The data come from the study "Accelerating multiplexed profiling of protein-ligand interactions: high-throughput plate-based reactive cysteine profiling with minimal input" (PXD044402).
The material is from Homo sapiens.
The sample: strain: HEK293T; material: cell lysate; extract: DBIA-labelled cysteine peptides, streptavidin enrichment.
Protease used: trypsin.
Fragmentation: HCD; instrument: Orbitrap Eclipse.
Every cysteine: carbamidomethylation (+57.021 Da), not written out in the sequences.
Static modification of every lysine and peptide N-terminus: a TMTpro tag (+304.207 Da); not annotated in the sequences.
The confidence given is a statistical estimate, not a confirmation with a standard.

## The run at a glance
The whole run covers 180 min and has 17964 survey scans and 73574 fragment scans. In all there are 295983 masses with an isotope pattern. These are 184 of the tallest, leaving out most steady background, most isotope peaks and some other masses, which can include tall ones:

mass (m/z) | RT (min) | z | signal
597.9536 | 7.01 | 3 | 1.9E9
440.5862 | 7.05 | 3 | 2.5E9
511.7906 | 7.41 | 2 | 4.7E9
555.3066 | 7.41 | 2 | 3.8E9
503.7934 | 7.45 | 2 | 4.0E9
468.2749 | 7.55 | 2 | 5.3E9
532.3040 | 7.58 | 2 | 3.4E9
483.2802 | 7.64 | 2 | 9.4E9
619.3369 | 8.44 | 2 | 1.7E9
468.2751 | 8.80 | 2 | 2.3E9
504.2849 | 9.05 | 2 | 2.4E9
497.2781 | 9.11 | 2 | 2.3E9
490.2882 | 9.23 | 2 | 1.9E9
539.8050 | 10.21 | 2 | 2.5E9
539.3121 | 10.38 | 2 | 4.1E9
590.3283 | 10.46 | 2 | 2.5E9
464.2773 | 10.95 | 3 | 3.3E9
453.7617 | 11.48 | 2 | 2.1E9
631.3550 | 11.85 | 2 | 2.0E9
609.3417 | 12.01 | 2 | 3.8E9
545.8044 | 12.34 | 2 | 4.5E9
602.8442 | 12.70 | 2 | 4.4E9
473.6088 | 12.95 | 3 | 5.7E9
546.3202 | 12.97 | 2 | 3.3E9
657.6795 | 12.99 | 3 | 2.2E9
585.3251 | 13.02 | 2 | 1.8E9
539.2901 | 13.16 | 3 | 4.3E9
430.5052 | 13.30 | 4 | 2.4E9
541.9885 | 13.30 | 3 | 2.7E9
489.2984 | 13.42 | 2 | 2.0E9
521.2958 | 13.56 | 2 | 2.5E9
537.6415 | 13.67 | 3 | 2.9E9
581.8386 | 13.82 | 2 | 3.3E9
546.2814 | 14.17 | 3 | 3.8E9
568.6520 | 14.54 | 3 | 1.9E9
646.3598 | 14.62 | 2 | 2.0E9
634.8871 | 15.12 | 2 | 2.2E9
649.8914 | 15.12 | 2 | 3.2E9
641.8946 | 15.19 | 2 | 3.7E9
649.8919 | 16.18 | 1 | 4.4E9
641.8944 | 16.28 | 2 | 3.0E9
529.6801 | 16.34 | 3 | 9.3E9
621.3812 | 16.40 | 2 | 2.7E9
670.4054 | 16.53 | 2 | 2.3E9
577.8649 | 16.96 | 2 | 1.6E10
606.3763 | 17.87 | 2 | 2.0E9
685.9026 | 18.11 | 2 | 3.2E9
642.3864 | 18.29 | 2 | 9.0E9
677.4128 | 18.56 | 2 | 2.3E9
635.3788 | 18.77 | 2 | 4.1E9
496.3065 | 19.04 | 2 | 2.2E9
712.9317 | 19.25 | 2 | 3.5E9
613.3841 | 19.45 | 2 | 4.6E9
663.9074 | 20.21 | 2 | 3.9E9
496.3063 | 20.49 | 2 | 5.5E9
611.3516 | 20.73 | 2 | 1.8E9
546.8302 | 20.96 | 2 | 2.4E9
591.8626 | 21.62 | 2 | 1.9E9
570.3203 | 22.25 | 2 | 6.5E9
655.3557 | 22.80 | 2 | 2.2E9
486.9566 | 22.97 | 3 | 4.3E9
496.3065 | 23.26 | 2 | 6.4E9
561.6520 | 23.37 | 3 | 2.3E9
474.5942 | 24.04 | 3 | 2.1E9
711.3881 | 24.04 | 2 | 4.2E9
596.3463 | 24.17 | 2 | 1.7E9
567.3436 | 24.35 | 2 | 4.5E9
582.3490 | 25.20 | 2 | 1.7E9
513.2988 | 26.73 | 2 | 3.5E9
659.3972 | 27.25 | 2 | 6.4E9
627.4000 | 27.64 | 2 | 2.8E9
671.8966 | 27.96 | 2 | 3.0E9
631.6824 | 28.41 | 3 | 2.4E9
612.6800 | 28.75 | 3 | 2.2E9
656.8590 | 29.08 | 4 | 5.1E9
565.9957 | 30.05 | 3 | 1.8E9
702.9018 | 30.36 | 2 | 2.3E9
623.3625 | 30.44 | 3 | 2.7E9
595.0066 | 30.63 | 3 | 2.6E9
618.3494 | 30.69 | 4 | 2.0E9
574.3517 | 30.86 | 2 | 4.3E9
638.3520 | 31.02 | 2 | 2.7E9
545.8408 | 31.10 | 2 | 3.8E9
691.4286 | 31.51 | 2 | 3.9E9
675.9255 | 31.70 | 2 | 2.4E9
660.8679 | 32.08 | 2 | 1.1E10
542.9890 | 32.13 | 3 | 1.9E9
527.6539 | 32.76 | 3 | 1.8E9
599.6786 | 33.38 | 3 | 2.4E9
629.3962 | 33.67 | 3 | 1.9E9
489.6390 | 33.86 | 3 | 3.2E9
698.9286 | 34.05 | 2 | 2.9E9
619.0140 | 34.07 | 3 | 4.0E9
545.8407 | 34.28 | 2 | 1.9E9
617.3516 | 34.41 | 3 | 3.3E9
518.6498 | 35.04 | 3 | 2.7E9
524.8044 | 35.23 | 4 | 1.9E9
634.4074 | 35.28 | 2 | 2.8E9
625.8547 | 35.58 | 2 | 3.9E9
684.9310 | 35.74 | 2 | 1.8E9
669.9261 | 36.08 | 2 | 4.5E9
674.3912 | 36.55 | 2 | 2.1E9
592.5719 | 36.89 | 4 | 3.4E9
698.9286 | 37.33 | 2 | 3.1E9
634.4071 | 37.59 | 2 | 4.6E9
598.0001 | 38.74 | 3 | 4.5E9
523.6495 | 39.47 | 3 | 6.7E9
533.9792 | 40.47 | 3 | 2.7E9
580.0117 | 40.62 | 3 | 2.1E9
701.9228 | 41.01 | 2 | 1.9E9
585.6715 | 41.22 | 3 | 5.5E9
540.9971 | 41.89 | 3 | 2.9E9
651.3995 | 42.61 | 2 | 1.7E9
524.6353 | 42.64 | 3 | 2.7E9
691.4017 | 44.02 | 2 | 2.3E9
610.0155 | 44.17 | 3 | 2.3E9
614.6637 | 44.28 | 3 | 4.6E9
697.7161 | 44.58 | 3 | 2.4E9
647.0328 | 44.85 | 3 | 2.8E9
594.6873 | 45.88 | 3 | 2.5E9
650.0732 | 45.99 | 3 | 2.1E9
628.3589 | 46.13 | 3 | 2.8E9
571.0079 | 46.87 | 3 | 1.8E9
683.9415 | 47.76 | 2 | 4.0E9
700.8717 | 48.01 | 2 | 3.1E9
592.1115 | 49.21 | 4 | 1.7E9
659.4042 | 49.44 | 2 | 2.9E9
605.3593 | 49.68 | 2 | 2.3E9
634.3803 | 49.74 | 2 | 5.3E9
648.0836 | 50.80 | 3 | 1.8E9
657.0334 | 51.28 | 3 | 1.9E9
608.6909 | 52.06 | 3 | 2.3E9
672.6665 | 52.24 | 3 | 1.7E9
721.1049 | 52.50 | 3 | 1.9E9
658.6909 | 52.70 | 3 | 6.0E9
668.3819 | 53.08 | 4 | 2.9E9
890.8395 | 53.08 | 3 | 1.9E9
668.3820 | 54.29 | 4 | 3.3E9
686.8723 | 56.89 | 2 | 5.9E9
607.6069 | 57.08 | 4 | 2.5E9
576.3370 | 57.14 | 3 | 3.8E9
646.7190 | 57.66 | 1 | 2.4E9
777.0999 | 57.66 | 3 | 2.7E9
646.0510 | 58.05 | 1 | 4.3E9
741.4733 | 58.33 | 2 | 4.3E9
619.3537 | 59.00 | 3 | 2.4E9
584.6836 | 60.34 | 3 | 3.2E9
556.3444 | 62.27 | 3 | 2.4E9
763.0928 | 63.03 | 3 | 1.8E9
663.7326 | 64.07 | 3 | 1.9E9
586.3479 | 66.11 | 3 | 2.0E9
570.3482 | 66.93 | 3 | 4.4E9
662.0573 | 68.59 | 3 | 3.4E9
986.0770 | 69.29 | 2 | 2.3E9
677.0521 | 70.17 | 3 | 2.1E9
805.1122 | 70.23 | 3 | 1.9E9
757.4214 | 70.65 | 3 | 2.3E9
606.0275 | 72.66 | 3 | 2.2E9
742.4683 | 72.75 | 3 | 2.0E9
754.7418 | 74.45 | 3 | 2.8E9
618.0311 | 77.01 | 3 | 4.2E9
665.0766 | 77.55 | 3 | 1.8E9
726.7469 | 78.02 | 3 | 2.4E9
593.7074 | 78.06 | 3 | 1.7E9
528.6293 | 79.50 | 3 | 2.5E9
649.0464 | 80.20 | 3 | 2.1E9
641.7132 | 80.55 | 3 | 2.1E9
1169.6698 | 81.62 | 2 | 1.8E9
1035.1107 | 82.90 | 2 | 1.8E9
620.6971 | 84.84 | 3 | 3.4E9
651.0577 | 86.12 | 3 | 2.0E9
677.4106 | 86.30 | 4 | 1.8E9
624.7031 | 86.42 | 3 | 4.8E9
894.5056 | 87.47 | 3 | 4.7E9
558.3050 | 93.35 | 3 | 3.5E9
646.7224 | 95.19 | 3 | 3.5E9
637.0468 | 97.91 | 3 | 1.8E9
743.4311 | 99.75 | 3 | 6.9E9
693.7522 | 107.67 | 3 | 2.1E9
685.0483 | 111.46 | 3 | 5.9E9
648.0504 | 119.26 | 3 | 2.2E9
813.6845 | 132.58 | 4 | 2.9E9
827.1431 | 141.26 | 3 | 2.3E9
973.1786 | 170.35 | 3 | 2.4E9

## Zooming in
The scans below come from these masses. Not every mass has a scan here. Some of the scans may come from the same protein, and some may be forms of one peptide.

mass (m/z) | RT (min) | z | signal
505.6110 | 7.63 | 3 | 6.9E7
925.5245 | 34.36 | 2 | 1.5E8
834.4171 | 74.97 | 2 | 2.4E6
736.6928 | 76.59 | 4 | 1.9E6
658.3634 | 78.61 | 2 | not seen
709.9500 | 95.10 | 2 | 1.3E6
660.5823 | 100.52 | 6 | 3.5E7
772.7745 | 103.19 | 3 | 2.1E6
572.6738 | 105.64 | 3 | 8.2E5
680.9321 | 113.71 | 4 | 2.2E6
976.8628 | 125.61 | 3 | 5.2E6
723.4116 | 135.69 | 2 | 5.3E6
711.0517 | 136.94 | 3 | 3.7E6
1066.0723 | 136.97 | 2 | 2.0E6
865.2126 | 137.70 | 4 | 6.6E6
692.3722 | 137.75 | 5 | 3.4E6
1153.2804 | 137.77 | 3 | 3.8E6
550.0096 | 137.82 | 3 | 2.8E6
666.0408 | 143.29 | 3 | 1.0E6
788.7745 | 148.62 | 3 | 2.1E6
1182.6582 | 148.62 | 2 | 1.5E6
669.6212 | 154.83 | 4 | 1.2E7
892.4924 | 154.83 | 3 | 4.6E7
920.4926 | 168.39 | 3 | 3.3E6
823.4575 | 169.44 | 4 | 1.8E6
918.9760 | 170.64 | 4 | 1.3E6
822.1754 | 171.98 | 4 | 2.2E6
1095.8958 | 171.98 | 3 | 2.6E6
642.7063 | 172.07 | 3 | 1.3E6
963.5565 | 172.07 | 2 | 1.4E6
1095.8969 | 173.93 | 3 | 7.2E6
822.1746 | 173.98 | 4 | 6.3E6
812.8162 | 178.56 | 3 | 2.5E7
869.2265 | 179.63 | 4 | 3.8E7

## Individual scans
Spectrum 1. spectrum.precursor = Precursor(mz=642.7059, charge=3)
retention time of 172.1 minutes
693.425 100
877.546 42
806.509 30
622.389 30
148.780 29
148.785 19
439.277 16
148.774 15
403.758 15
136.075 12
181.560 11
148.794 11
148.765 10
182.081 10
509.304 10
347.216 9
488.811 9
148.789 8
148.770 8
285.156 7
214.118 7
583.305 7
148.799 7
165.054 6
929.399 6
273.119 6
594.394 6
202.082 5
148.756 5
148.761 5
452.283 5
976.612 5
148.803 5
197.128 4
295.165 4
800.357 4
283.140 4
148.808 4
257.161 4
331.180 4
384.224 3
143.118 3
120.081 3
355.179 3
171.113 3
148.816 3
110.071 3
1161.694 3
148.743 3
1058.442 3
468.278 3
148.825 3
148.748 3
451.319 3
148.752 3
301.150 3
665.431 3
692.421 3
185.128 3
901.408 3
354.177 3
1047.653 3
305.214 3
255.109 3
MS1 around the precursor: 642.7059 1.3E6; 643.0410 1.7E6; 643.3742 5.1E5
Candidates, best first: {"FGLALAVAGGVVNSALY": "99%"}
From: Prohibitin 1 (PHB1, P35232)
What each peak is: 120.081 imm F; 136.075 imm Y; 143.118 internal-GL-CO; 171.113 internal-GL; 182.081 y1; 185.128 internal-LA; 202.082 internal-NS; 214.118 internal-VN; 255.109 internal-NSA-H2O; 273.119 internal-NSA; 283.140 internal-VNS-H2O; 285.156 internal-VAGG; 295.165 y2; 301.150 internal-VNS; 305.214 intact tag; 452.283 b1; 509.304 b2; 594.394 a3; 622.389 b3; 665.431 a4; 693.425 b4; 806.509 b5; 877.546 b6; 976.612 b7; 1047.653 b8; 1161.694 b10

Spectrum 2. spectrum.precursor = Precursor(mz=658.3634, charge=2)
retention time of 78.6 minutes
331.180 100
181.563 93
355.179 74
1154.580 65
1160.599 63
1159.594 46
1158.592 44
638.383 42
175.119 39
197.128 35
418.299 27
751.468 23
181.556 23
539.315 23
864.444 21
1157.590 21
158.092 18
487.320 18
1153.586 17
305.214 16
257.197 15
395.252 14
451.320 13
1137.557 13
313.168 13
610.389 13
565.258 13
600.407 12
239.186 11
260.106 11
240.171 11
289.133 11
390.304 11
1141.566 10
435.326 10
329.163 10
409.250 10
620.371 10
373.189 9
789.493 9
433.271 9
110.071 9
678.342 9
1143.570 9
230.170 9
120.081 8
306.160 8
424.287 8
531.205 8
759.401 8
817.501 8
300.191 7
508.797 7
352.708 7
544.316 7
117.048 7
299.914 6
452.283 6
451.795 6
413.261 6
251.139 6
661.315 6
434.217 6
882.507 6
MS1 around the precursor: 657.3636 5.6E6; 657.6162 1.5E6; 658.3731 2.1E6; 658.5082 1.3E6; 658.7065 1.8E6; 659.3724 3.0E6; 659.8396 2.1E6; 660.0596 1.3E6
Candidates, best first: {"FSVLMQMR": "99%"}
From: Tudor-interacting repair regulator protein (NUDT16L1, Q9BRJ7)
What each peak is: 120.081 imm F; 158.092 y1-NH3; 175.119 y1; 289.133 y2-NH3; 300.191 internal-SVL; 305.214 intact tag; 306.160 y2; 373.189 internal-LMQ; 424.287 a1; 434.217 y3; 452.283 b1; 539.315 b2; 565.258 y4; 610.389 a3; 620.371 b3-H2O; 638.383 b3; 661.315 y5-NH3; 678.342 y5; 751.468 b4; 864.444 y7; 882.507 b5

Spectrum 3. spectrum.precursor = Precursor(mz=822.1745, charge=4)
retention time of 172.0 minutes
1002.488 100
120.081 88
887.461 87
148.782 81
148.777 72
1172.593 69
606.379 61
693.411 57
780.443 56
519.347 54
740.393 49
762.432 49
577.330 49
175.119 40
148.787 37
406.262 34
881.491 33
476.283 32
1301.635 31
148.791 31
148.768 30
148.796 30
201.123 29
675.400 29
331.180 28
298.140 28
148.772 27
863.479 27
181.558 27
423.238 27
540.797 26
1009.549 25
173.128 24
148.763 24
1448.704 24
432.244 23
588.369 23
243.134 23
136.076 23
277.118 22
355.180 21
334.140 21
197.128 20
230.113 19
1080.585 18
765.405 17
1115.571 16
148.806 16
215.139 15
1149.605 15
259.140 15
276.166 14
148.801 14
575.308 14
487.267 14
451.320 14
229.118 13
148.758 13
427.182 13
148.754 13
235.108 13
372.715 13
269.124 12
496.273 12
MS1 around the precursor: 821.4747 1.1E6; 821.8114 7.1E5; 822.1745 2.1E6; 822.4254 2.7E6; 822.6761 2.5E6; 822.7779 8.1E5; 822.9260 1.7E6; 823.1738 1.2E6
Candidates, best first: {"TLSSSTQASLEIDSLFEGIDFYTSITR": "99%"}
From: Heat shock 70 kDa protein 1A (HSPA1A, P0DMV8)
What each peak is: 120.081 imm F; 136.076 imm Y; 173.128 internal-LS-CO; 175.119 y1; 197.128 internal-IT-H2O; 201.123 internal-LS; 215.139 internal-IT; 229.118 internal-ID; 230.113 internal-TQ; 243.134 internal-LE; 259.140 y2-NH3; 276.166 y2; 277.118 internal-FE; 334.140 internal-FEG; 406.262 b1; 476.283 y4; 519.347 b2; 577.330 y5; 588.369 b3-H2O; 606.379 b3; 675.400 b4-H2O; 693.411 b4; 740.393 y6; 762.432 b5-H2O; 780.443 b5; 863.479 b6-H2O; 881.491 b6; 887.461 y7; 1002.488 y8; 1009.549 b7; 1080.585 b8; 1115.571 y9; 1149.605 b9-H2O; 1172.593 y10; 1301.635 y11; 1448.704 y12

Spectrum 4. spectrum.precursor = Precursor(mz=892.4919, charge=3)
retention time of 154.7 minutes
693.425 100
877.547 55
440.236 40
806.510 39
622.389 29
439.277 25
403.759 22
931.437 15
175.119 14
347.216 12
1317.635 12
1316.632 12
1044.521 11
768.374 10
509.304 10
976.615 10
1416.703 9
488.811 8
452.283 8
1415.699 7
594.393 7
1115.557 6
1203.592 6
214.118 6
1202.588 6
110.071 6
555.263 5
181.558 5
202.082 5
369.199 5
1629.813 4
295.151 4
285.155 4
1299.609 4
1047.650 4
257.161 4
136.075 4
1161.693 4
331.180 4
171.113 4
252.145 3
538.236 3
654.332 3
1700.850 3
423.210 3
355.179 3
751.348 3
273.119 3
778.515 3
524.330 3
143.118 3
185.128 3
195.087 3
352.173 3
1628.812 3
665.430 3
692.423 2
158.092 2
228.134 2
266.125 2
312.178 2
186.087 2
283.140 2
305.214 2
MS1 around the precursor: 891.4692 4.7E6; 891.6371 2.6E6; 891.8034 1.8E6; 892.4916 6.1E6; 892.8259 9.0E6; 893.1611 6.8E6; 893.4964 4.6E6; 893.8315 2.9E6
Against scan 1, this peptide measures about 749.36 Da heavier. Recurring here: that scan's b2, b3, b4, b5, b6, b7, b8 and b10. Moved by the same mass: scan 1's y1 to 931.437 (y8 here), y2 to 1044.521 (y9 here).
Candidates, best first: {"FGLALAVAGGVVNSALYNVDAGHR": "99%"}
From: Prohibitin 1 (PHB1, P35232)
What each peak is: 110.071 imm H; 136.075 imm Y; 143.118 internal-GL-CO; 158.092 y1-NH3; 171.113 internal-GL; 175.119 y1; 185.128 internal-LA; 186.087 internal-AGG; 195.087 internal-GH; 202.082 internal-NS; 214.118 internal-VN; 228.134 internal-VAG; 266.125 internal-AGH; 273.119 internal-NSA; 285.155 internal-VAGG; 295.151 y2-NH3; 305.214 intact tag; 312.178 y2; 352.173 y3-NH3; 369.199 y3; 423.210 y4-NH3; 440.236 y4; 452.283 b1; 509.304 b2; 538.236 y5-NH3; 555.263 y5; 594.393 a3; 622.389 b3; 654.332 y6; 665.430 a4; 693.425 b4; 751.348 y7-NH3; 768.374 y7; 778.515 a5; 806.510 b5; 877.547 b6; 931.437 y8; 976.615 b7; 1044.521 y9; 1047.650 b8; 1115.557 y10; 1161.693 b10; 1202.588 y11; 1203.592 y11 isotope; 1299.609 y12-NH3; 1316.632 y12; 1317.635 y12 isotope; 1415.699 y13; 1416.703 y13 isotope; 1628.812 y16; 1629.813 y16 isotope

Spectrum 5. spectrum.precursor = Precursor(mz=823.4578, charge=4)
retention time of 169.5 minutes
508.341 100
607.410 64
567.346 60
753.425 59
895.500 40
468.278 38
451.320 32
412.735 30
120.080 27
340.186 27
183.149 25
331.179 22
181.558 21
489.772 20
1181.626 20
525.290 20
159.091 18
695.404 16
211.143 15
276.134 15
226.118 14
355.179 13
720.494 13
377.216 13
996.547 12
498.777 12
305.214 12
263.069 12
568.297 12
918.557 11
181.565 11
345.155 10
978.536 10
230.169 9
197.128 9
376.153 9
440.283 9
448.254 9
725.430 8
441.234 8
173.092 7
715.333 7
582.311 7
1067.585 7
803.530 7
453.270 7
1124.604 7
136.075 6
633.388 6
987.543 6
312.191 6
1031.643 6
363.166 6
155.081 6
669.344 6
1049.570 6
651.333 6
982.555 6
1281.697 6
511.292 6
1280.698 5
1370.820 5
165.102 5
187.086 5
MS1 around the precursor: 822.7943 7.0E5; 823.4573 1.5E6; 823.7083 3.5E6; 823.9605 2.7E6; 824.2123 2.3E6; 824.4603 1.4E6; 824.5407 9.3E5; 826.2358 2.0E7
Candidates, best first: {"YVWAATAGGVFQSITPIEIDM[Oxidation]IVGK": "99%"}
From: Profilin-2 (PFN2, P35080)
What each peak is: 120.080 imm F; 136.075 imm Y; 155.081 internal-AT-H2O; 159.091 imm W; 173.092 internal-AT; 183.149 internal-PI-CO; 211.143 internal-PI; 263.069 internal-DM[Oxidation]; 276.134 internal-FQ; 305.214 intact tag; 312.191 internal-ITP; 340.186 internal-PIE; 345.155 internal-FQS-H2O; 363.166 internal-FQS; 376.153 internal-IDM[Oxidation]; 440.283 a1; 441.234 internal-TPIE; 451.320 y1; 453.270 internal-PIEI; 468.278 b1; 508.341 y2; 567.346 b2; 568.297 internal-PIEID; 607.410 y3; 715.333 internal-PIEIDM[Oxidation]; 720.494 y4; 725.430 a3; 753.425 b3; 803.530 y5-CH4SO; 895.500 b5; 918.557 y6-CH4SO; 978.536 b6-H2O; 982.555 y6; 996.547 b6; 1031.643 y7-CH4SO; 1049.570 b7-H2O; 1067.585 b7; 1124.604 b8; 1181.626 b9; 1280.698 b10; 1281.697 b10 isotope; 1370.820 y10-CH4SO

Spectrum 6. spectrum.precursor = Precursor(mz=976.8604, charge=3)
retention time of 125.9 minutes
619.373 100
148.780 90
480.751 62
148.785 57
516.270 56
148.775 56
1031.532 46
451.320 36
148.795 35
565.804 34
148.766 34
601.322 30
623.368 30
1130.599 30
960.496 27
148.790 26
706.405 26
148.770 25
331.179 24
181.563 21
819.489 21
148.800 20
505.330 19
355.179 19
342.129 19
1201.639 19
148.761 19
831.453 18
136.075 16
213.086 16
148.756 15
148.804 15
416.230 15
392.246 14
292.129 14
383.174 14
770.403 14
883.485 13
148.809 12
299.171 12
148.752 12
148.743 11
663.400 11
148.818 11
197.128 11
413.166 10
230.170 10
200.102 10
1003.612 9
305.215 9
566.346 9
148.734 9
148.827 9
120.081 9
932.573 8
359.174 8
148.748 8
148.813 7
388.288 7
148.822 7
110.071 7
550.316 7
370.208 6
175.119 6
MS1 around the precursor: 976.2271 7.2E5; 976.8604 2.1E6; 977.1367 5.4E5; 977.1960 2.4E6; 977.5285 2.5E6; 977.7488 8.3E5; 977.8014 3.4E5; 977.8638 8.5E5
Candidates, best first: {"SINPDEAVAYGAAVQAAILM[Oxidation]GDK": "99%"}
From: Heat shock 70 kDa protein 1A (HSPA1A, P0DMV8) (or a close relative)
What each peak is: 136.075 imm Y; 200.102 internal-GAA; 292.129 internal-AYG; 299.171 internal-AVQ; 305.215 intact tag; 342.129 internal-PDE; 370.208 internal-AAVQ; 392.246 b1; 413.166 internal-PDEA; 451.320 y1; 505.330 b2; 566.346 y2; 619.373 b3; 623.368 y3; 706.405 y4-CH4SO; 770.403 y4; 819.489 y5-CH4SO; 831.453 b5; 883.485 y5; 932.573 y6-CH4SO; 960.496 b6; 1003.612 y7-CH4SO; 1031.532 b7; 1130.599 b8; 1201.639 b9

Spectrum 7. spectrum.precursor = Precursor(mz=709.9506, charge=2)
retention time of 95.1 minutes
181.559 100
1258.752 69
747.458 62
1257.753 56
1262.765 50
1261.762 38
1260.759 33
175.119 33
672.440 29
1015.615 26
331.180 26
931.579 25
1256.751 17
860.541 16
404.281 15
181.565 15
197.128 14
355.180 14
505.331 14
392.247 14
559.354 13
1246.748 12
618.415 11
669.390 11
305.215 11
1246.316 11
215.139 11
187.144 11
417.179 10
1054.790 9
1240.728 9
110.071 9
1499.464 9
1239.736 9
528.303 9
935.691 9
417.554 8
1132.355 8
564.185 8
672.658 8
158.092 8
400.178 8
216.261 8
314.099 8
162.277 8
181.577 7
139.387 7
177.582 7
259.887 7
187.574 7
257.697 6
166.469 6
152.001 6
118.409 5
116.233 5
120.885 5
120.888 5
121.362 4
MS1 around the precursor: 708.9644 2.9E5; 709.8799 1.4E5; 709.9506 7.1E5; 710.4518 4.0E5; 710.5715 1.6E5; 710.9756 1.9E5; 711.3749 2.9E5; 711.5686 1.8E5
Candidates, best first: {"VTLEIAILSR": "99%"}
From: PAS domain-containing serine/threonine-protein kinase (PASK, Q96RG2)
What each peak is: 158.092 y1-NH3; 175.119 y1; 305.215 intact tag; 404.281 b1; 505.331 b2; 559.354 y5; 618.415 b3; 672.440 y6; 747.458 b4; 860.541 b5; 931.579 b6; 1015.615 y9

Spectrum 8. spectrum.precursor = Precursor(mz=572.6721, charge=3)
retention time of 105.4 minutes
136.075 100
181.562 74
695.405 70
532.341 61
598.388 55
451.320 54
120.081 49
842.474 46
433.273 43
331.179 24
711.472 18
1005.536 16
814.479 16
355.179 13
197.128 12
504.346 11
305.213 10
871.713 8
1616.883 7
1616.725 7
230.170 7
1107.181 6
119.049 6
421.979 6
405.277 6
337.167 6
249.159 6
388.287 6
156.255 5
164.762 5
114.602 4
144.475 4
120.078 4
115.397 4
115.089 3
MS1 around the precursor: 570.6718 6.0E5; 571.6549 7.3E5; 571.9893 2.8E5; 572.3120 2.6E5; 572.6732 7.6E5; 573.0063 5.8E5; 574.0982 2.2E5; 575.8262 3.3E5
Candidates, best first: {"QVYFYLFK": "98%"}
From: Histone acetyltransferase KAT2A (KAT2A, Q92830) (or a close relative)
What each peak is: 120.081 imm F; 136.075 imm Y; 305.213 intact tag; 405.277 a1; 433.273 b1; 451.320 y1; 504.346 a2; 532.341 b2; 598.388 y2; 695.405 b3; 711.472 y3; 814.479 a4; 842.474 b4; 1005.536 b5

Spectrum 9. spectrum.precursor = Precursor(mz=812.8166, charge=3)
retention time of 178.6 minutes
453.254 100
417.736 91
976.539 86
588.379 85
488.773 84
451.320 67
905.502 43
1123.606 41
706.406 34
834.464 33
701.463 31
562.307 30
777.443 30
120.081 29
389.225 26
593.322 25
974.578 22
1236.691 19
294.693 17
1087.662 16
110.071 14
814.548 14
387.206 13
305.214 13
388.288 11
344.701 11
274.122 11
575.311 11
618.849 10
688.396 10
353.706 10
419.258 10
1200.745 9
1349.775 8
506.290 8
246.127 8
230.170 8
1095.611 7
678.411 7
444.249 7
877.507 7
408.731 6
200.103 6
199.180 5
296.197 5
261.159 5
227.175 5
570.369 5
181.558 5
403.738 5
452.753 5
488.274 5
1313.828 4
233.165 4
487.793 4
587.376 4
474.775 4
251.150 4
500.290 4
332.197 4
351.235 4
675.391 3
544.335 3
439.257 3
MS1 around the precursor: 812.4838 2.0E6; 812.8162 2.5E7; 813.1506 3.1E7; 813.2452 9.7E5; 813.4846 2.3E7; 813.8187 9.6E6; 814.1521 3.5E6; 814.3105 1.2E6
Candidates, best first: {"NSSLAGAAFLLLCLLHK": "99%"}
From: ATP-binding cassette sub-family D member 3 (ABCD3, P28288)
What each peak is: 110.071 imm H; 120.081 imm F; 199.180 internal-LL-CO; 200.103 internal-AGA; 227.175 internal-LL; 233.165 internal-FL-CO; 246.127 internal-LC-CO; 251.150 internal-LH; 261.159 internal-FL; 274.122 internal-LC; 294.693 y2^2+; 305.214 intact tag; 332.197 internal-AFL; 351.235 y3^2+; 387.206 internal-LLC; 419.258 b1; 451.320 y1; 487.793 y5^2+; 488.274 b2-H2O; 500.290 internal-LLLC; 506.290 b2; 544.335 y6^2+; 570.369 y2-H2O; 575.311 b3-H2O; 588.379 y2; 593.322 b3; 678.411 a4; 688.396 b4-H2O; 701.463 y3; 706.406 b4; 777.443 b5; 814.548 y4; 834.464 b6; 877.507 a7; 905.502 b7; 974.578 y5; 976.539 b8; 1087.662 y6; 1095.611 a9; 1123.606 b9; 1200.745 y7; 1236.691 b10; 1313.828 y8; 1349.775 b11

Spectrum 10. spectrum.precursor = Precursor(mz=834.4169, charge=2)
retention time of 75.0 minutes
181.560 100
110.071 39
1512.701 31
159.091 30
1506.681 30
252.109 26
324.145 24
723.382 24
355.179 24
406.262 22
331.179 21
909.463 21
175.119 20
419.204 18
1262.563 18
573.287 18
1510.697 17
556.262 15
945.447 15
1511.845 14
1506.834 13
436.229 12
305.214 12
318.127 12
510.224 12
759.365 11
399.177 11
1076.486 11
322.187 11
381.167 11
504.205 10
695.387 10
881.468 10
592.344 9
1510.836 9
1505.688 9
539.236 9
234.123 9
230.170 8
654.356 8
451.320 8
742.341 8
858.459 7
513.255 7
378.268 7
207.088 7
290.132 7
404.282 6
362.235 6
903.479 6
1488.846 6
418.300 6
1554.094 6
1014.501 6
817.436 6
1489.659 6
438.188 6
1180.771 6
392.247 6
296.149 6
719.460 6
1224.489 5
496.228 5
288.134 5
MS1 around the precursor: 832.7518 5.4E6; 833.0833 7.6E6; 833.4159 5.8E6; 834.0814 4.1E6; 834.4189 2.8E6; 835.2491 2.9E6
Candidates, best first: {"TWMWWHNFR": "99%"}
From: Protein arginine N-methyltransferase 5 (PRMT5, O14744)
What each peak is: 110.071 imm H; 159.091 imm W; 175.119 y1; 305.214 intact tag; 322.187 y2; 378.268 a1; 399.177 internal-HNF; 406.262 b1; 419.204 y3-NH3; 436.229 y3; 438.188 internal-WHN; 504.205 internal-WMW; 510.224 internal-WWH; 556.262 y4-NH3; 573.287 y4; 592.344 b2; 695.387 a3; 723.382 b3; 742.341 y5-NH3; 759.365 y5; 881.468 a4; 909.463 b4; 945.447 y6; 1076.486 y7; 1262.563 y8

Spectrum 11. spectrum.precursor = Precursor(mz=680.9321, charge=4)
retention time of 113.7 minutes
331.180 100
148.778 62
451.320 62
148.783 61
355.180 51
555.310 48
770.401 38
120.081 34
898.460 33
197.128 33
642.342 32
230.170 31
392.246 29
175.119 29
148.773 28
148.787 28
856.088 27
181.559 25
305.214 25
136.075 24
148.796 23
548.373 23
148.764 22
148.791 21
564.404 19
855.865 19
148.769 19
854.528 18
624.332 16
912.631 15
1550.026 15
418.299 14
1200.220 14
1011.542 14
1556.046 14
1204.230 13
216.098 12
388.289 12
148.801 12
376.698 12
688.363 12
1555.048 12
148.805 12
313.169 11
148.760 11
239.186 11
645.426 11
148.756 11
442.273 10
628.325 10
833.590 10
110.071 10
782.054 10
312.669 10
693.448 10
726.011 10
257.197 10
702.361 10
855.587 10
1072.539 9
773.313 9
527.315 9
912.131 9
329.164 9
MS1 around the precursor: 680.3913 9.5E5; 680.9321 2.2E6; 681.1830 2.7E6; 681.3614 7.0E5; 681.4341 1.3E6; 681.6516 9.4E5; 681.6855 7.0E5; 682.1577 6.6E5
Candidates, best first: {"SYSQQLFLALKLLKR": "99%"}
From: Serine/threonine-protein kinase PRP4 homolog (PRP4K, Q13523)
What each peak is: 120.081 imm F; 136.075 imm Y; 175.119 y1; 305.214 intact tag; 392.246 b1; 527.315 a2; 555.310 b2; 624.332 b3-H2O; 642.342 b3; 770.401 b4; 782.054 y8^2+; 833.590 y4; 855.587 y9^2+; 898.460 b5; 912.131 y10^2+; 912.631 y10^2+ isotope; 1011.542 b6

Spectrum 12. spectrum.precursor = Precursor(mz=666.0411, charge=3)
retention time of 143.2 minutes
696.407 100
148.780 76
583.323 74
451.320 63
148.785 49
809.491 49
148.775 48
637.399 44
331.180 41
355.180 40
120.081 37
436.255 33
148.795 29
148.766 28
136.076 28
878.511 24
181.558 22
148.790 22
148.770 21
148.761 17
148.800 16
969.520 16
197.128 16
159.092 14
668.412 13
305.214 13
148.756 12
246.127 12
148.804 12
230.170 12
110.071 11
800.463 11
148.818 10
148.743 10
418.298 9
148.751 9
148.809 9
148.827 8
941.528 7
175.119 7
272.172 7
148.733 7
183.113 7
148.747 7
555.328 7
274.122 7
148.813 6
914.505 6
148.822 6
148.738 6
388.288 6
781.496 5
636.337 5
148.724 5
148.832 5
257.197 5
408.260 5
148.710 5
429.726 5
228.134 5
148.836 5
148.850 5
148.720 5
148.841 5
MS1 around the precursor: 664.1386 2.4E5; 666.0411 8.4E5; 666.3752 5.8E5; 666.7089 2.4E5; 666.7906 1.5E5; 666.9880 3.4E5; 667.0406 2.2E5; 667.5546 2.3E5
Candidates, best first: {"MFLLCLNYWK": "99%"}
From: Histone acetyltransferase KAT2A (KAT2A, Q92830)
What each peak is: 120.081 imm F; 136.076 imm Y; 159.092 imm W; 228.134 internal-LN; 246.127 internal-LC-CO; 274.122 internal-LC; 305.214 intact tag; 408.260 a1; 436.255 b1; 451.320 y1; 555.328 a2; 583.323 b2; 637.399 y2; 668.412 a3; 696.407 b3; 781.496 a4; 800.463 y3; 809.491 b4; 914.505 y4; 941.528 a5; 969.520 b5

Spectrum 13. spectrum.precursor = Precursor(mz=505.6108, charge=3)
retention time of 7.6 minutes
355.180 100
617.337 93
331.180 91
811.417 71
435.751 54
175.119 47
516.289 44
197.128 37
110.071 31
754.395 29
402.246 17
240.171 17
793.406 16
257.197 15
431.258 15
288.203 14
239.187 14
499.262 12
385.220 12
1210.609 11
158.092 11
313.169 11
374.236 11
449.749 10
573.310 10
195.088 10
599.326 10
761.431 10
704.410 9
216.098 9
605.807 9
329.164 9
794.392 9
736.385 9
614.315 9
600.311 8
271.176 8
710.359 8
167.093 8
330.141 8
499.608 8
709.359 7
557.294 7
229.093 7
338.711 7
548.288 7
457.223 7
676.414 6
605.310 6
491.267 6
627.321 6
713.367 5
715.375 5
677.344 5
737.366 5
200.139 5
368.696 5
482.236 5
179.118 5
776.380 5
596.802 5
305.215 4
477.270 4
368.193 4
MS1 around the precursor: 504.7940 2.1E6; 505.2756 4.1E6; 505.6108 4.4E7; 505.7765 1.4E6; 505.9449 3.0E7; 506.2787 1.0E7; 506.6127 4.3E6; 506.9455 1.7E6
Candidates, best first: {"VHYGHSNQLR": "80%", "VHYGHSQNLR": "20%"}
The order of two neighbouring residues is in doubt.
From: Ethanolamine-phosphate cytidylyltransferase (PCYT2, Q99447), if the peptide is right
What each peak is under the best match: 110.071 imm H; 158.092 y1-NH3; 167.093 internal-GH-CO; 175.119 y1; 195.088 internal-GH; 271.176 b2^2+; 288.203 y2; 305.215 intact tag; 330.141 internal-SNQ; 368.696 y6-H2O^2+; 449.749 b5^2+; 499.608 precursor-H2O^3+; 599.326 y5-H2O; 600.311 y5-NH3; 605.310 b8-H2O^2+; 605.807 b8-NH3^2+; 614.315 b8^2+; 617.337 y5; 676.414 a3; 704.410 b3; 736.385 y6-H2O; 737.366 y6-NH3; 754.395 y6; 761.431 b4; 793.406 y7-H2O; 794.392 y7-NH3; 811.417 y7; 1210.609 b8-NH3

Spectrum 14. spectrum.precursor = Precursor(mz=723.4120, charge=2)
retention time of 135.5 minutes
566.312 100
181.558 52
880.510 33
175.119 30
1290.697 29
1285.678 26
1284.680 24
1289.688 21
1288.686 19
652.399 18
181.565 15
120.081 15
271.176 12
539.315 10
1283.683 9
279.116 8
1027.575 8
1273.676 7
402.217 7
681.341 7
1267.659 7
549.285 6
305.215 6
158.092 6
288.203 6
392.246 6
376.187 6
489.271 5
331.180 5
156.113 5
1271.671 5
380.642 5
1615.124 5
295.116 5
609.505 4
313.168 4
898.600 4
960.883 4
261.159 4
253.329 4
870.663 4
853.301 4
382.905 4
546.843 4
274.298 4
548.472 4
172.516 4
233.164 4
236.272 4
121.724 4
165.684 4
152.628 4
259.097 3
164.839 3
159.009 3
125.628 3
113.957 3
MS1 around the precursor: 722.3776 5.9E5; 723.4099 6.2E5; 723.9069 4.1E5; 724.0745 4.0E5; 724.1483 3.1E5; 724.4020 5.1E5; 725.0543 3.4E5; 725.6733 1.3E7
Candidates, best first: {"SFLLDFMLR": "50%", "SFILDFMLR": "50%"}
The I/L forms fit the peaks equally well.
From: Atlastin-2 (ATL2, Q8NHH9) (or a close relative)
What each peak is under the best match: 120.081 imm F; 158.092 y1-NH3; 175.119 y1; 233.164 internal-FL-CO; 261.159 internal-FL; 271.176 y2-NH3; 279.116 internal-FM; 288.203 y2; 305.215 intact tag; 376.187 internal-LDF; 392.246 b1; 402.217 y3-NH3; 489.271 internal-FLLD; 539.315 b2; 549.285 y4-NH3; 566.312 y4; 652.399 b3; 681.341 y5; 880.510 b5; 1027.575 b6

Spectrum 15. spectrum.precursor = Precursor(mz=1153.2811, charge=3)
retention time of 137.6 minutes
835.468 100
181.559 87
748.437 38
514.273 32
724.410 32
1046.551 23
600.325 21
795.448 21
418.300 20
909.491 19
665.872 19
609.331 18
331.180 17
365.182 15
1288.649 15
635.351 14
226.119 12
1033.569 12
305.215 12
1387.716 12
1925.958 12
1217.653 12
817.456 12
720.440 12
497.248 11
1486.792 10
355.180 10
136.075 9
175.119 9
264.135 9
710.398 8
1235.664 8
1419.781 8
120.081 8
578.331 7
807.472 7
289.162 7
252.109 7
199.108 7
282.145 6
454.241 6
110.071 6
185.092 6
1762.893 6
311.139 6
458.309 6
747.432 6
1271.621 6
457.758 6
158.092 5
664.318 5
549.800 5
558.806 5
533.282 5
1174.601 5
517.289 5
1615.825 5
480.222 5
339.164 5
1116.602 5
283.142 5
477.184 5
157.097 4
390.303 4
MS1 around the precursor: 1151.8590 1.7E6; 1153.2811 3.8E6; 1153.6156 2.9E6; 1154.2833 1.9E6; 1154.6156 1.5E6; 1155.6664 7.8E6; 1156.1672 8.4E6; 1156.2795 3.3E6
Candidates, best first: {"ICGLSPTTTLAIYFEVVNQHNAPIPQGGR": "99%"}
From: Protein transport protein Sec23A (SEC23A, Q15436)
What each peak is: 110.071 imm H; 120.081 imm F; 136.075 imm Y; 157.097 internal-SP-CO; 158.092 y1-NH3; 175.119 y1; 185.092 internal-SP; 199.108 internal-PT; 226.119 internal-PQ; 252.109 internal-HN; 283.142 internal-NAP; 289.162 y3; 305.215 intact tag; 311.139 internal-YF; 390.303 a1; 418.300 b1; 497.248 y5-NH3; 514.273 y5; 578.331 b2; 635.351 b3; 720.440 a4; 724.410 y7; 748.437 b4; 795.448 y8; 807.472 a5; 817.456 b5-H2O; 835.468 b5; 909.491 y9; 1033.569 b7; 1046.551 y10; 1116.602 b8-H2O; 1174.601 y11; 1217.653 b9-H2O; 1235.664 b9; 1271.621 y12-NH3; 1288.649 y12; 1387.716 y13; 1419.781 b11; 1486.792 y14; 1615.825 y15; 1762.893 y16; 1925.958 y17

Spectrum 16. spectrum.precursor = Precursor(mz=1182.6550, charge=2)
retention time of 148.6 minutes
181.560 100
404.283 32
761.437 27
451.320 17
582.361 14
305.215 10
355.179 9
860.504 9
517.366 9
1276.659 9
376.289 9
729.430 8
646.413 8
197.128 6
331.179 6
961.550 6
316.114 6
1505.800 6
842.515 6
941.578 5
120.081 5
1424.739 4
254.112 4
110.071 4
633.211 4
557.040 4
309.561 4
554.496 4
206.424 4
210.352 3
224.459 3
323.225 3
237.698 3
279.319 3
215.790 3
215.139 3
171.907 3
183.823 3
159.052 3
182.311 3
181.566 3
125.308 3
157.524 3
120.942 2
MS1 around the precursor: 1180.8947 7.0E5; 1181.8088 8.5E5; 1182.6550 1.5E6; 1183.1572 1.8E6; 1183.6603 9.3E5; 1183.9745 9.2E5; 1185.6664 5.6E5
Candidates, best first: {"VLEDVTGEEFVLFMK": "99%"}
From: Apoptosis inhibitor 5 (API5, Q9BZZ5)
What each peak is: 120.081 imm F; 305.215 intact tag; 316.114 internal-GEE; 376.289 a1; 404.283 b1; 451.320 y1; 517.366 b2; 582.361 y2; 646.413 b3; 729.430 y3; 761.437 b4; 842.515 y4; 860.504 b5; 941.578 y5; 961.550 b6; 1276.659 b9

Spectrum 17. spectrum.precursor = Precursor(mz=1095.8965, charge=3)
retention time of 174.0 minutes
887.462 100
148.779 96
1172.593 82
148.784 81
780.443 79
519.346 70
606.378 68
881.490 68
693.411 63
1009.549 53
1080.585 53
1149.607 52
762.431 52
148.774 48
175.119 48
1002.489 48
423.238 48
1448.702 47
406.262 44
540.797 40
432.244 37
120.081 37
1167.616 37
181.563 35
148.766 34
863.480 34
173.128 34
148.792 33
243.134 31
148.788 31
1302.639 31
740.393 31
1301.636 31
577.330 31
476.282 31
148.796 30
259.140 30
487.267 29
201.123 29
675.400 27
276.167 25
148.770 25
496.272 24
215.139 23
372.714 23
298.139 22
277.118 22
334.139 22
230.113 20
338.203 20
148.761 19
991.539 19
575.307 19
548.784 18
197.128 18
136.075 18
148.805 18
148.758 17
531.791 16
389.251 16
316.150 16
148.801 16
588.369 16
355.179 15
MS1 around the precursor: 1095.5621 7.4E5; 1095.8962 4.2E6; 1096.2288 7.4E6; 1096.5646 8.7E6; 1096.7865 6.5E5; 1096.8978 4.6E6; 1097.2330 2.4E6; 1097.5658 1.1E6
Same neutral mass as scan 3, at another charge, but 2 min later. Recurring here: scan 3's y4, y5, y6, y7, y8, y10, y11 and y12.
Candidates, best first: {"TLSSSTQASLEIDSLFEGIDFYTSITR": "99%"}
From: Heat shock 70 kDa protein 1A (HSPA1A, P0DMV8)
What each peak is: 120.081 imm F; 136.075 imm Y; 173.128 internal-LS-CO; 175.119 y1; 197.128 internal-IT-H2O; 201.123 internal-LS; 215.139 internal-IT; 230.113 internal-TQ; 243.134 internal-LE; 259.140 y2-NH3; 276.167 y2; 277.118 internal-FE; 298.139 internal-IDS-H2O; 316.150 internal-IDS; 334.139 internal-FEG; 389.251 y3; 406.262 b1; 476.282 y4; 519.346 b2; 577.330 y5; 588.369 b3-H2O; 606.378 b3; 675.400 b4-H2O; 693.411 b4; 740.393 y6; 762.431 b5-H2O; 780.443 b5; 863.480 b6-H2O; 881.490 b6; 887.462 y7; 991.539 b7-H2O; 1002.489 y8; 1009.549 b7; 1080.585 b8; 1149.607 b9-H2O; 1167.616 b9; 1172.593 y10; 1301.636 y11; 1302.639 y11 isotope; 1448.702 y12

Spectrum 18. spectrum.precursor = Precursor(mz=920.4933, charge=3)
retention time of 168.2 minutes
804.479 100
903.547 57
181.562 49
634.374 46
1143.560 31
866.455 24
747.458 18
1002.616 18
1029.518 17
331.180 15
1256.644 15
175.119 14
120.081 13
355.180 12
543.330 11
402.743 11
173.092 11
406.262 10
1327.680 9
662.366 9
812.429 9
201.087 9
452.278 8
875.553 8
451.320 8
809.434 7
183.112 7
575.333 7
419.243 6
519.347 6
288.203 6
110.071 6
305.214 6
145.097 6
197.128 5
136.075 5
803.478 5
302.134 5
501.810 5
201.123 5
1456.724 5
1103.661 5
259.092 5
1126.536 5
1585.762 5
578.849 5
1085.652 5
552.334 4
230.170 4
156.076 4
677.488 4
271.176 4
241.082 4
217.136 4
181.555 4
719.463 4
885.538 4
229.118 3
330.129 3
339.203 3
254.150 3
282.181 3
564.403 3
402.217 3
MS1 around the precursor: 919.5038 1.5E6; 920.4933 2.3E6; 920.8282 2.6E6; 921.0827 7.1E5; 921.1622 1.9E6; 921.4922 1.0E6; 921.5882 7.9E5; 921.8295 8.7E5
Candidates, best first: {"TIDIGVVTAEEALNYGFSGVMLR": "99%"}
From: NADH dehydrogenase [ubiquinone] iron-sulfur protein 2, mitochondrial (NDUFS2, O75306)
What each peak is: 120.081 imm F; 136.075 imm Y; 145.097 internal-TA-CO; 173.092 internal-TA; 175.119 y1; 183.112 internal-VT-H2O; 201.087 internal-AE; 201.123 internal-VT; 229.118 internal-ID; 241.082 internal-EE-H2O; 259.092 internal-EE; 271.176 y2-NH3; 288.203 y2; 302.134 internal-TAE; 305.214 intact tag; 330.129 internal-AEE; 402.217 y3-NH3; 406.262 b1; 419.243 y3; 519.347 b2; 575.333 y5; 634.374 b3; 662.366 y6; 719.463 a4; 747.458 b4; 804.479 b5; 809.434 y7; 866.455 y8; 875.553 a6; 885.538 b6-H2O; 903.547 b6; 1002.616 b7; 1029.518 y9; 1085.652 b8-H2O; 1103.661 b8; 1126.536 y10-NH3; 1143.560 y10; 1256.644 y11; 1327.680 y12; 1456.724 y13; 1585.762 y14

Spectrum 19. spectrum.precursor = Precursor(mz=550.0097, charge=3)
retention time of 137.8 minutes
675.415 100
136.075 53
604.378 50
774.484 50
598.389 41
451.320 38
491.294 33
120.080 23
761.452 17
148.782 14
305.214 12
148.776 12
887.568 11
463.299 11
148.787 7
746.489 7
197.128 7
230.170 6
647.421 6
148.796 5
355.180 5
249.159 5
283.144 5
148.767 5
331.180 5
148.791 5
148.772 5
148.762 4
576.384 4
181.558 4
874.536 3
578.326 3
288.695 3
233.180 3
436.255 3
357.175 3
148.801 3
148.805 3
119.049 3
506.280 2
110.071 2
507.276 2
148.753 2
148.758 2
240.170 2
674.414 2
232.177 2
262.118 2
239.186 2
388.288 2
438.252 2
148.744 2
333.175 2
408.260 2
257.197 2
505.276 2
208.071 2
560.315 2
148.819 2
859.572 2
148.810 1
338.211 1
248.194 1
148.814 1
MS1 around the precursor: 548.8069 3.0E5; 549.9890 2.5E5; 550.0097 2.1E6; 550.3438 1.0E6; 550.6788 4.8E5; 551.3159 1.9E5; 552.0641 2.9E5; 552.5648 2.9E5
Candidates, best first: {"WLAVLYFK": "99%"}
From: Importin-11 (IPO11, Q9UI26)
What each peak is: 120.080 imm F; 136.075 imm Y; 305.214 intact tag; 451.320 y1; 463.299 a1; 491.294 b1; 576.384 a2; 598.389 y2; 604.378 b2; 647.421 a3; 675.415 b3; 746.489 a4; 761.452 y3; 774.484 b4; 859.572 a5; 874.536 y4; 887.568 b5

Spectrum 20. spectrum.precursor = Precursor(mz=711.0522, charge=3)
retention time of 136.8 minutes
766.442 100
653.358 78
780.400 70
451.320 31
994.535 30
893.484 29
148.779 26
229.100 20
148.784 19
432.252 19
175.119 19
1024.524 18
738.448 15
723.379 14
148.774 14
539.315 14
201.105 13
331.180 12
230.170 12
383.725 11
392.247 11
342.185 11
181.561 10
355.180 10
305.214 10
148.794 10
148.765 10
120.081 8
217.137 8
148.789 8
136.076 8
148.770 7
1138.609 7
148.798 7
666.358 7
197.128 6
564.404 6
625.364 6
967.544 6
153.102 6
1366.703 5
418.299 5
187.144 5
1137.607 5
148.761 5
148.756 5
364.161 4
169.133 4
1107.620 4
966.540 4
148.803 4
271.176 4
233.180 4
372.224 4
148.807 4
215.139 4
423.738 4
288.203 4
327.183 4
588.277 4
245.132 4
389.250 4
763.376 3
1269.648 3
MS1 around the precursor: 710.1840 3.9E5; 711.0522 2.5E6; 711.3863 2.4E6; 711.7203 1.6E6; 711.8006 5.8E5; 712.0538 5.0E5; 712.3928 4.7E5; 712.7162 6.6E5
Candidates, best first: {"SFNLPMLMLGGGGYTIR": "99%"}
From: Histone deacetylase 1 (HDAC1, Q13547)
What each peak is: 120.081 imm F; 136.076 imm Y; 175.119 y1; 187.144 internal-TI-CO; 197.128 internal-TI-H2O; 201.105 internal-PM-CO; 215.139 internal-TI; 217.137 internal-ML-CO; 229.100 internal-PM; 245.132 internal-ML; 271.176 y2-NH3; 288.203 y2; 305.214 intact tag; 342.185 internal-LPM; 372.224 y3-NH3; 389.250 y3; 392.247 b1; 539.315 b2; 625.364 a3; 653.358 b3; 666.358 y6; 723.379 y7; 738.448 a4; 763.376 y8-NH3; 766.442 b4; 780.400 y8; 893.484 y9; 966.540 a6; 994.535 b6; 1024.524 y10; 1107.620 b7; 1137.607 y11

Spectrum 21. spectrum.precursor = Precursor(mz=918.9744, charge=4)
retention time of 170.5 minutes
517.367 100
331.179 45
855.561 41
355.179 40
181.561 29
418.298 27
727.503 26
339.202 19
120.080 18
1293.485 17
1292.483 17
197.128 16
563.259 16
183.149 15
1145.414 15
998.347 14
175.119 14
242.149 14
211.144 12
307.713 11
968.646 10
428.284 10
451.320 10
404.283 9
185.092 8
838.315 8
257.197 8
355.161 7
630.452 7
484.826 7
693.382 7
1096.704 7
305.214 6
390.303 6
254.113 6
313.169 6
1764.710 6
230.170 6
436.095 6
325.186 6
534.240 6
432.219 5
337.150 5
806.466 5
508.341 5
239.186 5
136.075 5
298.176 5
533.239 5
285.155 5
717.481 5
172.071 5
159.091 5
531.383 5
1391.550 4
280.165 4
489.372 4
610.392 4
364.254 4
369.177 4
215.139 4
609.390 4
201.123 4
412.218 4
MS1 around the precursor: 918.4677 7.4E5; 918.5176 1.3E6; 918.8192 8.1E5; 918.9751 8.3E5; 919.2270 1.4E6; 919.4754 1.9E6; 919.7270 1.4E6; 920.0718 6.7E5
Candidates, best first: {"LVPLQIQLTTLGNLTPSSTVFFCCDMQER": "99%"}
From: Isochorismatase domain-containing protein 1 (ISOC1, Q96CN7)
What each peak is: 120.080 imm F; 172.071 internal-GN; 175.119 y1; 183.149 internal-PL-CO; 185.092 internal-PS; 197.128 internal-VP; 201.123 internal-TV; 211.144 internal-PL; 215.139 internal-LT; 242.149 internal-LQ; 285.155 internal-LGN; 305.214 intact tag; 339.202 internal-PLQ; 390.303 a1; 418.298 b1; 432.219 y3; 436.095 internal-CCD; 489.372 a2; 517.367 b2; 563.259 y4; 727.503 b4; 838.315 y6; 855.561 b5; 968.646 b6; 998.347 y7; 1096.704 b7; 1145.414 y8; 1292.483 y9; 1293.485 y9 isotope; 1391.550 y10

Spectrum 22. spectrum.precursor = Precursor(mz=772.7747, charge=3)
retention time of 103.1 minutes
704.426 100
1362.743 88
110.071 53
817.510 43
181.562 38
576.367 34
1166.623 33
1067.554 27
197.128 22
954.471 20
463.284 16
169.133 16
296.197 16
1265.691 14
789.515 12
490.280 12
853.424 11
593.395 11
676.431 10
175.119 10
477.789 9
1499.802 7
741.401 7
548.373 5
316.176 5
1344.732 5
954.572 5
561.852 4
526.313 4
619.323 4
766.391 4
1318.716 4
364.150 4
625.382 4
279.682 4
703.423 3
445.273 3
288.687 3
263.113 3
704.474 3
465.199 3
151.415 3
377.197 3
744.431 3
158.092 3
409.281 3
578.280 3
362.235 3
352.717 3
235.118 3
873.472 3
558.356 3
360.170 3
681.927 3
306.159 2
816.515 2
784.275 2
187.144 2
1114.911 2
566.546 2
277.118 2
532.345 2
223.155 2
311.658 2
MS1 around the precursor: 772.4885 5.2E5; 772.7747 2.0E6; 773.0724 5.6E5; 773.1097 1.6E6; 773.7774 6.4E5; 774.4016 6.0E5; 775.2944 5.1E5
Candidates, best first: {"GTLQIHPVVITSFEIAMR": "99%"}
From: Lymphoid-specific helicase (HELLS, Q9NRZ9)
What each peak is: 110.071 imm H; 158.092 y1-NH3; 169.133 internal-PV-CO; 175.119 y1; 197.128 internal-PV; 235.118 internal-HP; 277.118 internal-FE; 296.197 internal-PVV; 306.159 y2; 360.170 y3-NH3; 362.235 b1; 364.150 internal-SFE; 377.197 y3; 409.281 internal-PVVI; 445.273 b2-H2O; 463.284 b2; 465.199 internal-TSFE; 477.789 b6^2+; 490.280 y4; 526.313 b7^2+; 548.373 a3; 558.356 b3-H2O; 576.367 b3; 619.323 y5; 625.382 b9^2+; 676.431 a4; 681.927 b10^2+; 704.426 b4; 741.401 y13-H2O^2+; 766.391 y6; 789.515 a5; 817.510 b5; 853.424 y7; 954.471 y8; 954.572 b6; 1067.554 y9; 1166.623 y10; 1265.691 y11; 1344.732 y12-H2O; 1362.743 y12; 1499.802 y13

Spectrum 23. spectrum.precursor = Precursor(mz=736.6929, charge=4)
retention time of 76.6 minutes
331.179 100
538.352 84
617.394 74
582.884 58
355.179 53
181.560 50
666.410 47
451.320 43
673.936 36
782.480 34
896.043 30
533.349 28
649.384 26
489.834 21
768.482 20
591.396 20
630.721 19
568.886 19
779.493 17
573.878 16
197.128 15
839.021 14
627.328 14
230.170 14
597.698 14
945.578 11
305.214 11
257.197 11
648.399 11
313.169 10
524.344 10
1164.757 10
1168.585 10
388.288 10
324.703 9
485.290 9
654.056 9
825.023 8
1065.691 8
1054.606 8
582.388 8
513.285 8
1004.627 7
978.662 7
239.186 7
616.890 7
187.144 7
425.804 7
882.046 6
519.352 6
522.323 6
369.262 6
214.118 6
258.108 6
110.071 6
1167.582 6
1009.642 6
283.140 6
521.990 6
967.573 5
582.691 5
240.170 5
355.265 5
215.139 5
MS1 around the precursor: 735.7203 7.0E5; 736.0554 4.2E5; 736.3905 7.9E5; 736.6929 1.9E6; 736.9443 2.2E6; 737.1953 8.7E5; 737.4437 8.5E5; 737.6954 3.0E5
Candidates, best first: {"IKQSVGNKSM[Oxidation]SFPTGK with an M+2 precursor": "25%"}
From: Exosome complex component 10 (EXOSC10, Q01780), if the peptide is right
What each peak is: 305.214 intact tag; 425.804 b2^2+; 451.320 y1; 489.834 b3^2+; 524.344 b4-H2O^2+; 533.349 b4^2+; 573.878 b5-H2O^2+; 582.884 b5^2+; 978.662 b3; 1065.691 b4; 1164.757 b5

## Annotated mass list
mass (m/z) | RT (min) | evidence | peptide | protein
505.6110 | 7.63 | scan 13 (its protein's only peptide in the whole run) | VHYGHSNQLR (uncertain) | PCYT2, if the peptide is right (rests on one peptide)
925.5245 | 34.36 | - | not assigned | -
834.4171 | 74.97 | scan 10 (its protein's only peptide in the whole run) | TWMWWHNFR | PRMT5 (rests on one peptide)
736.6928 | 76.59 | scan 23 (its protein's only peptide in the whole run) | IKQSVGNKSM[Oxidation]SFPTGK with an M+2 precursor (only a guess) | EXOSC10, if the peptide is right (rests on one peptide)
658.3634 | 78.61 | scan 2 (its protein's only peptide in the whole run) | FSVLMQMR | NUDT16L1 (rests on one peptide)
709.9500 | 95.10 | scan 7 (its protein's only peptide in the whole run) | VTLEIAILSR | PASK (rests on one peptide)
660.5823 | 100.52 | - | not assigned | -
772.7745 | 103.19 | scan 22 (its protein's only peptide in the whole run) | GTLQIHPVVITSFEIAMR | HELLS (rests on one peptide)
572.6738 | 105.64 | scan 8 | QVYFYLFK | KAT2A (or a close relative)
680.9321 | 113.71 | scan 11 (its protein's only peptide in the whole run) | SYSQQLFLALKLLKR | PRP4K (rests on one peptide)
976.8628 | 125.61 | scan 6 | SINPDEAVAYGAAVQAAILM[Oxidation]GDK | HSPA1A (or a close relative)
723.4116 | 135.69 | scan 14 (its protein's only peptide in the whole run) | SFLLDFMLR (I or L uncertain) | ATL2 (or a close relative) (rests on one peptide)
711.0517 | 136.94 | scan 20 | SFNLPMLMLGGGGYTIR | HDAC1
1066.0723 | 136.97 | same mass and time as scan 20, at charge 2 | SFNLPMLMLGGGGYTIR | HDAC1
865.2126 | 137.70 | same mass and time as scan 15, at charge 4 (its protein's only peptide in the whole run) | ICGLSPTTTLAIYFEVVNQHNAPIPQGGR | SEC23A (rests on one peptide)
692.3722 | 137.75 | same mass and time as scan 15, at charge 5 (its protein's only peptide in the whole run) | ICGLSPTTTLAIYFEVVNQHNAPIPQGGR | SEC23A (rests on one peptide)
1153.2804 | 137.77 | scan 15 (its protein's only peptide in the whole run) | ICGLSPTTTLAIYFEVVNQHNAPIPQGGR | SEC23A (rests on one peptide)
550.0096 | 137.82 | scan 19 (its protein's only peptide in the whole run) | WLAVLYFK | IPO11 (rests on one peptide)
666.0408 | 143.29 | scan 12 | MFLLCLNYWK | KAT2A
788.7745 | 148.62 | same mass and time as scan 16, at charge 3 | VLEDVTGEEFVLFMK | API5
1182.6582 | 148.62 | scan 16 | VLEDVTGEEFVLFMK | API5
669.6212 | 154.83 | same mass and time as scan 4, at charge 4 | FGLALAVAGGVVNSALYNVDAGHR | PHB1
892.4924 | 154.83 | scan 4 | FGLALAVAGGVVNSALYNVDAGHR | PHB1
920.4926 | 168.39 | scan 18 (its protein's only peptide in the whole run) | TIDIGVVTAEEALNYGFSGVMLR | NDUFS2 (rests on one peptide)
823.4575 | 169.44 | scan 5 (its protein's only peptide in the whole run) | YVWAATAGGVFQSITPIEIDM[Oxidation]IVGK | PFN2 (rests on one peptide)
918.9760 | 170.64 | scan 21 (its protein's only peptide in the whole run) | LVPLQIQLTTLGNLTPSSTVFFCCDMQER | ISOC1 (rests on one peptide)
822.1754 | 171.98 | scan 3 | TLSSSTQASLEIDSLFEGIDFYTSITR | HSPA1A
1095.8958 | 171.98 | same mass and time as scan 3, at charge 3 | TLSSSTQASLEIDSLFEGIDFYTSITR | HSPA1A
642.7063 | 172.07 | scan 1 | FGLALAVAGGVVNSALY | PHB1
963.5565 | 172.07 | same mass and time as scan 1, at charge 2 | FGLALAVAGGVVNSALY | PHB1
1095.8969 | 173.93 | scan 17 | TLSSSTQASLEIDSLFEGIDFYTSITR | HSPA1A
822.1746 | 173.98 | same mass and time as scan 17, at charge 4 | TLSSSTQASLEIDSLFEGIDFYTSITR | HSPA1A
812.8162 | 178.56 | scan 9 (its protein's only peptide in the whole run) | NSSLAGAAFLLLCLLHK | ABCD3 (rests on one peptide)
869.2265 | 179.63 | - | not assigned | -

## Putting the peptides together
- Scans 1 and 4: 2 peptides of Prohibitin 1 (PHB1, P35232). These scans cover residues 12-35 of its 272 residues.
- Scans 3, 6 and 17: 2 peptides of Heat shock 70 kDa protein 1A (HSPA1A, P0DMV8). These scans cover residues 273-299 and 362-384 of its 641 residues. 1 of the peptides could also come from a close relative.
- Scans 8 and 12: 2 peptides of Histone acetyltransferase KAT2A (KAT2A, Q92830). These scans cover residues 196-203 and 260-269 of its 837 residues. 1 of the peptides could also come from a close relative.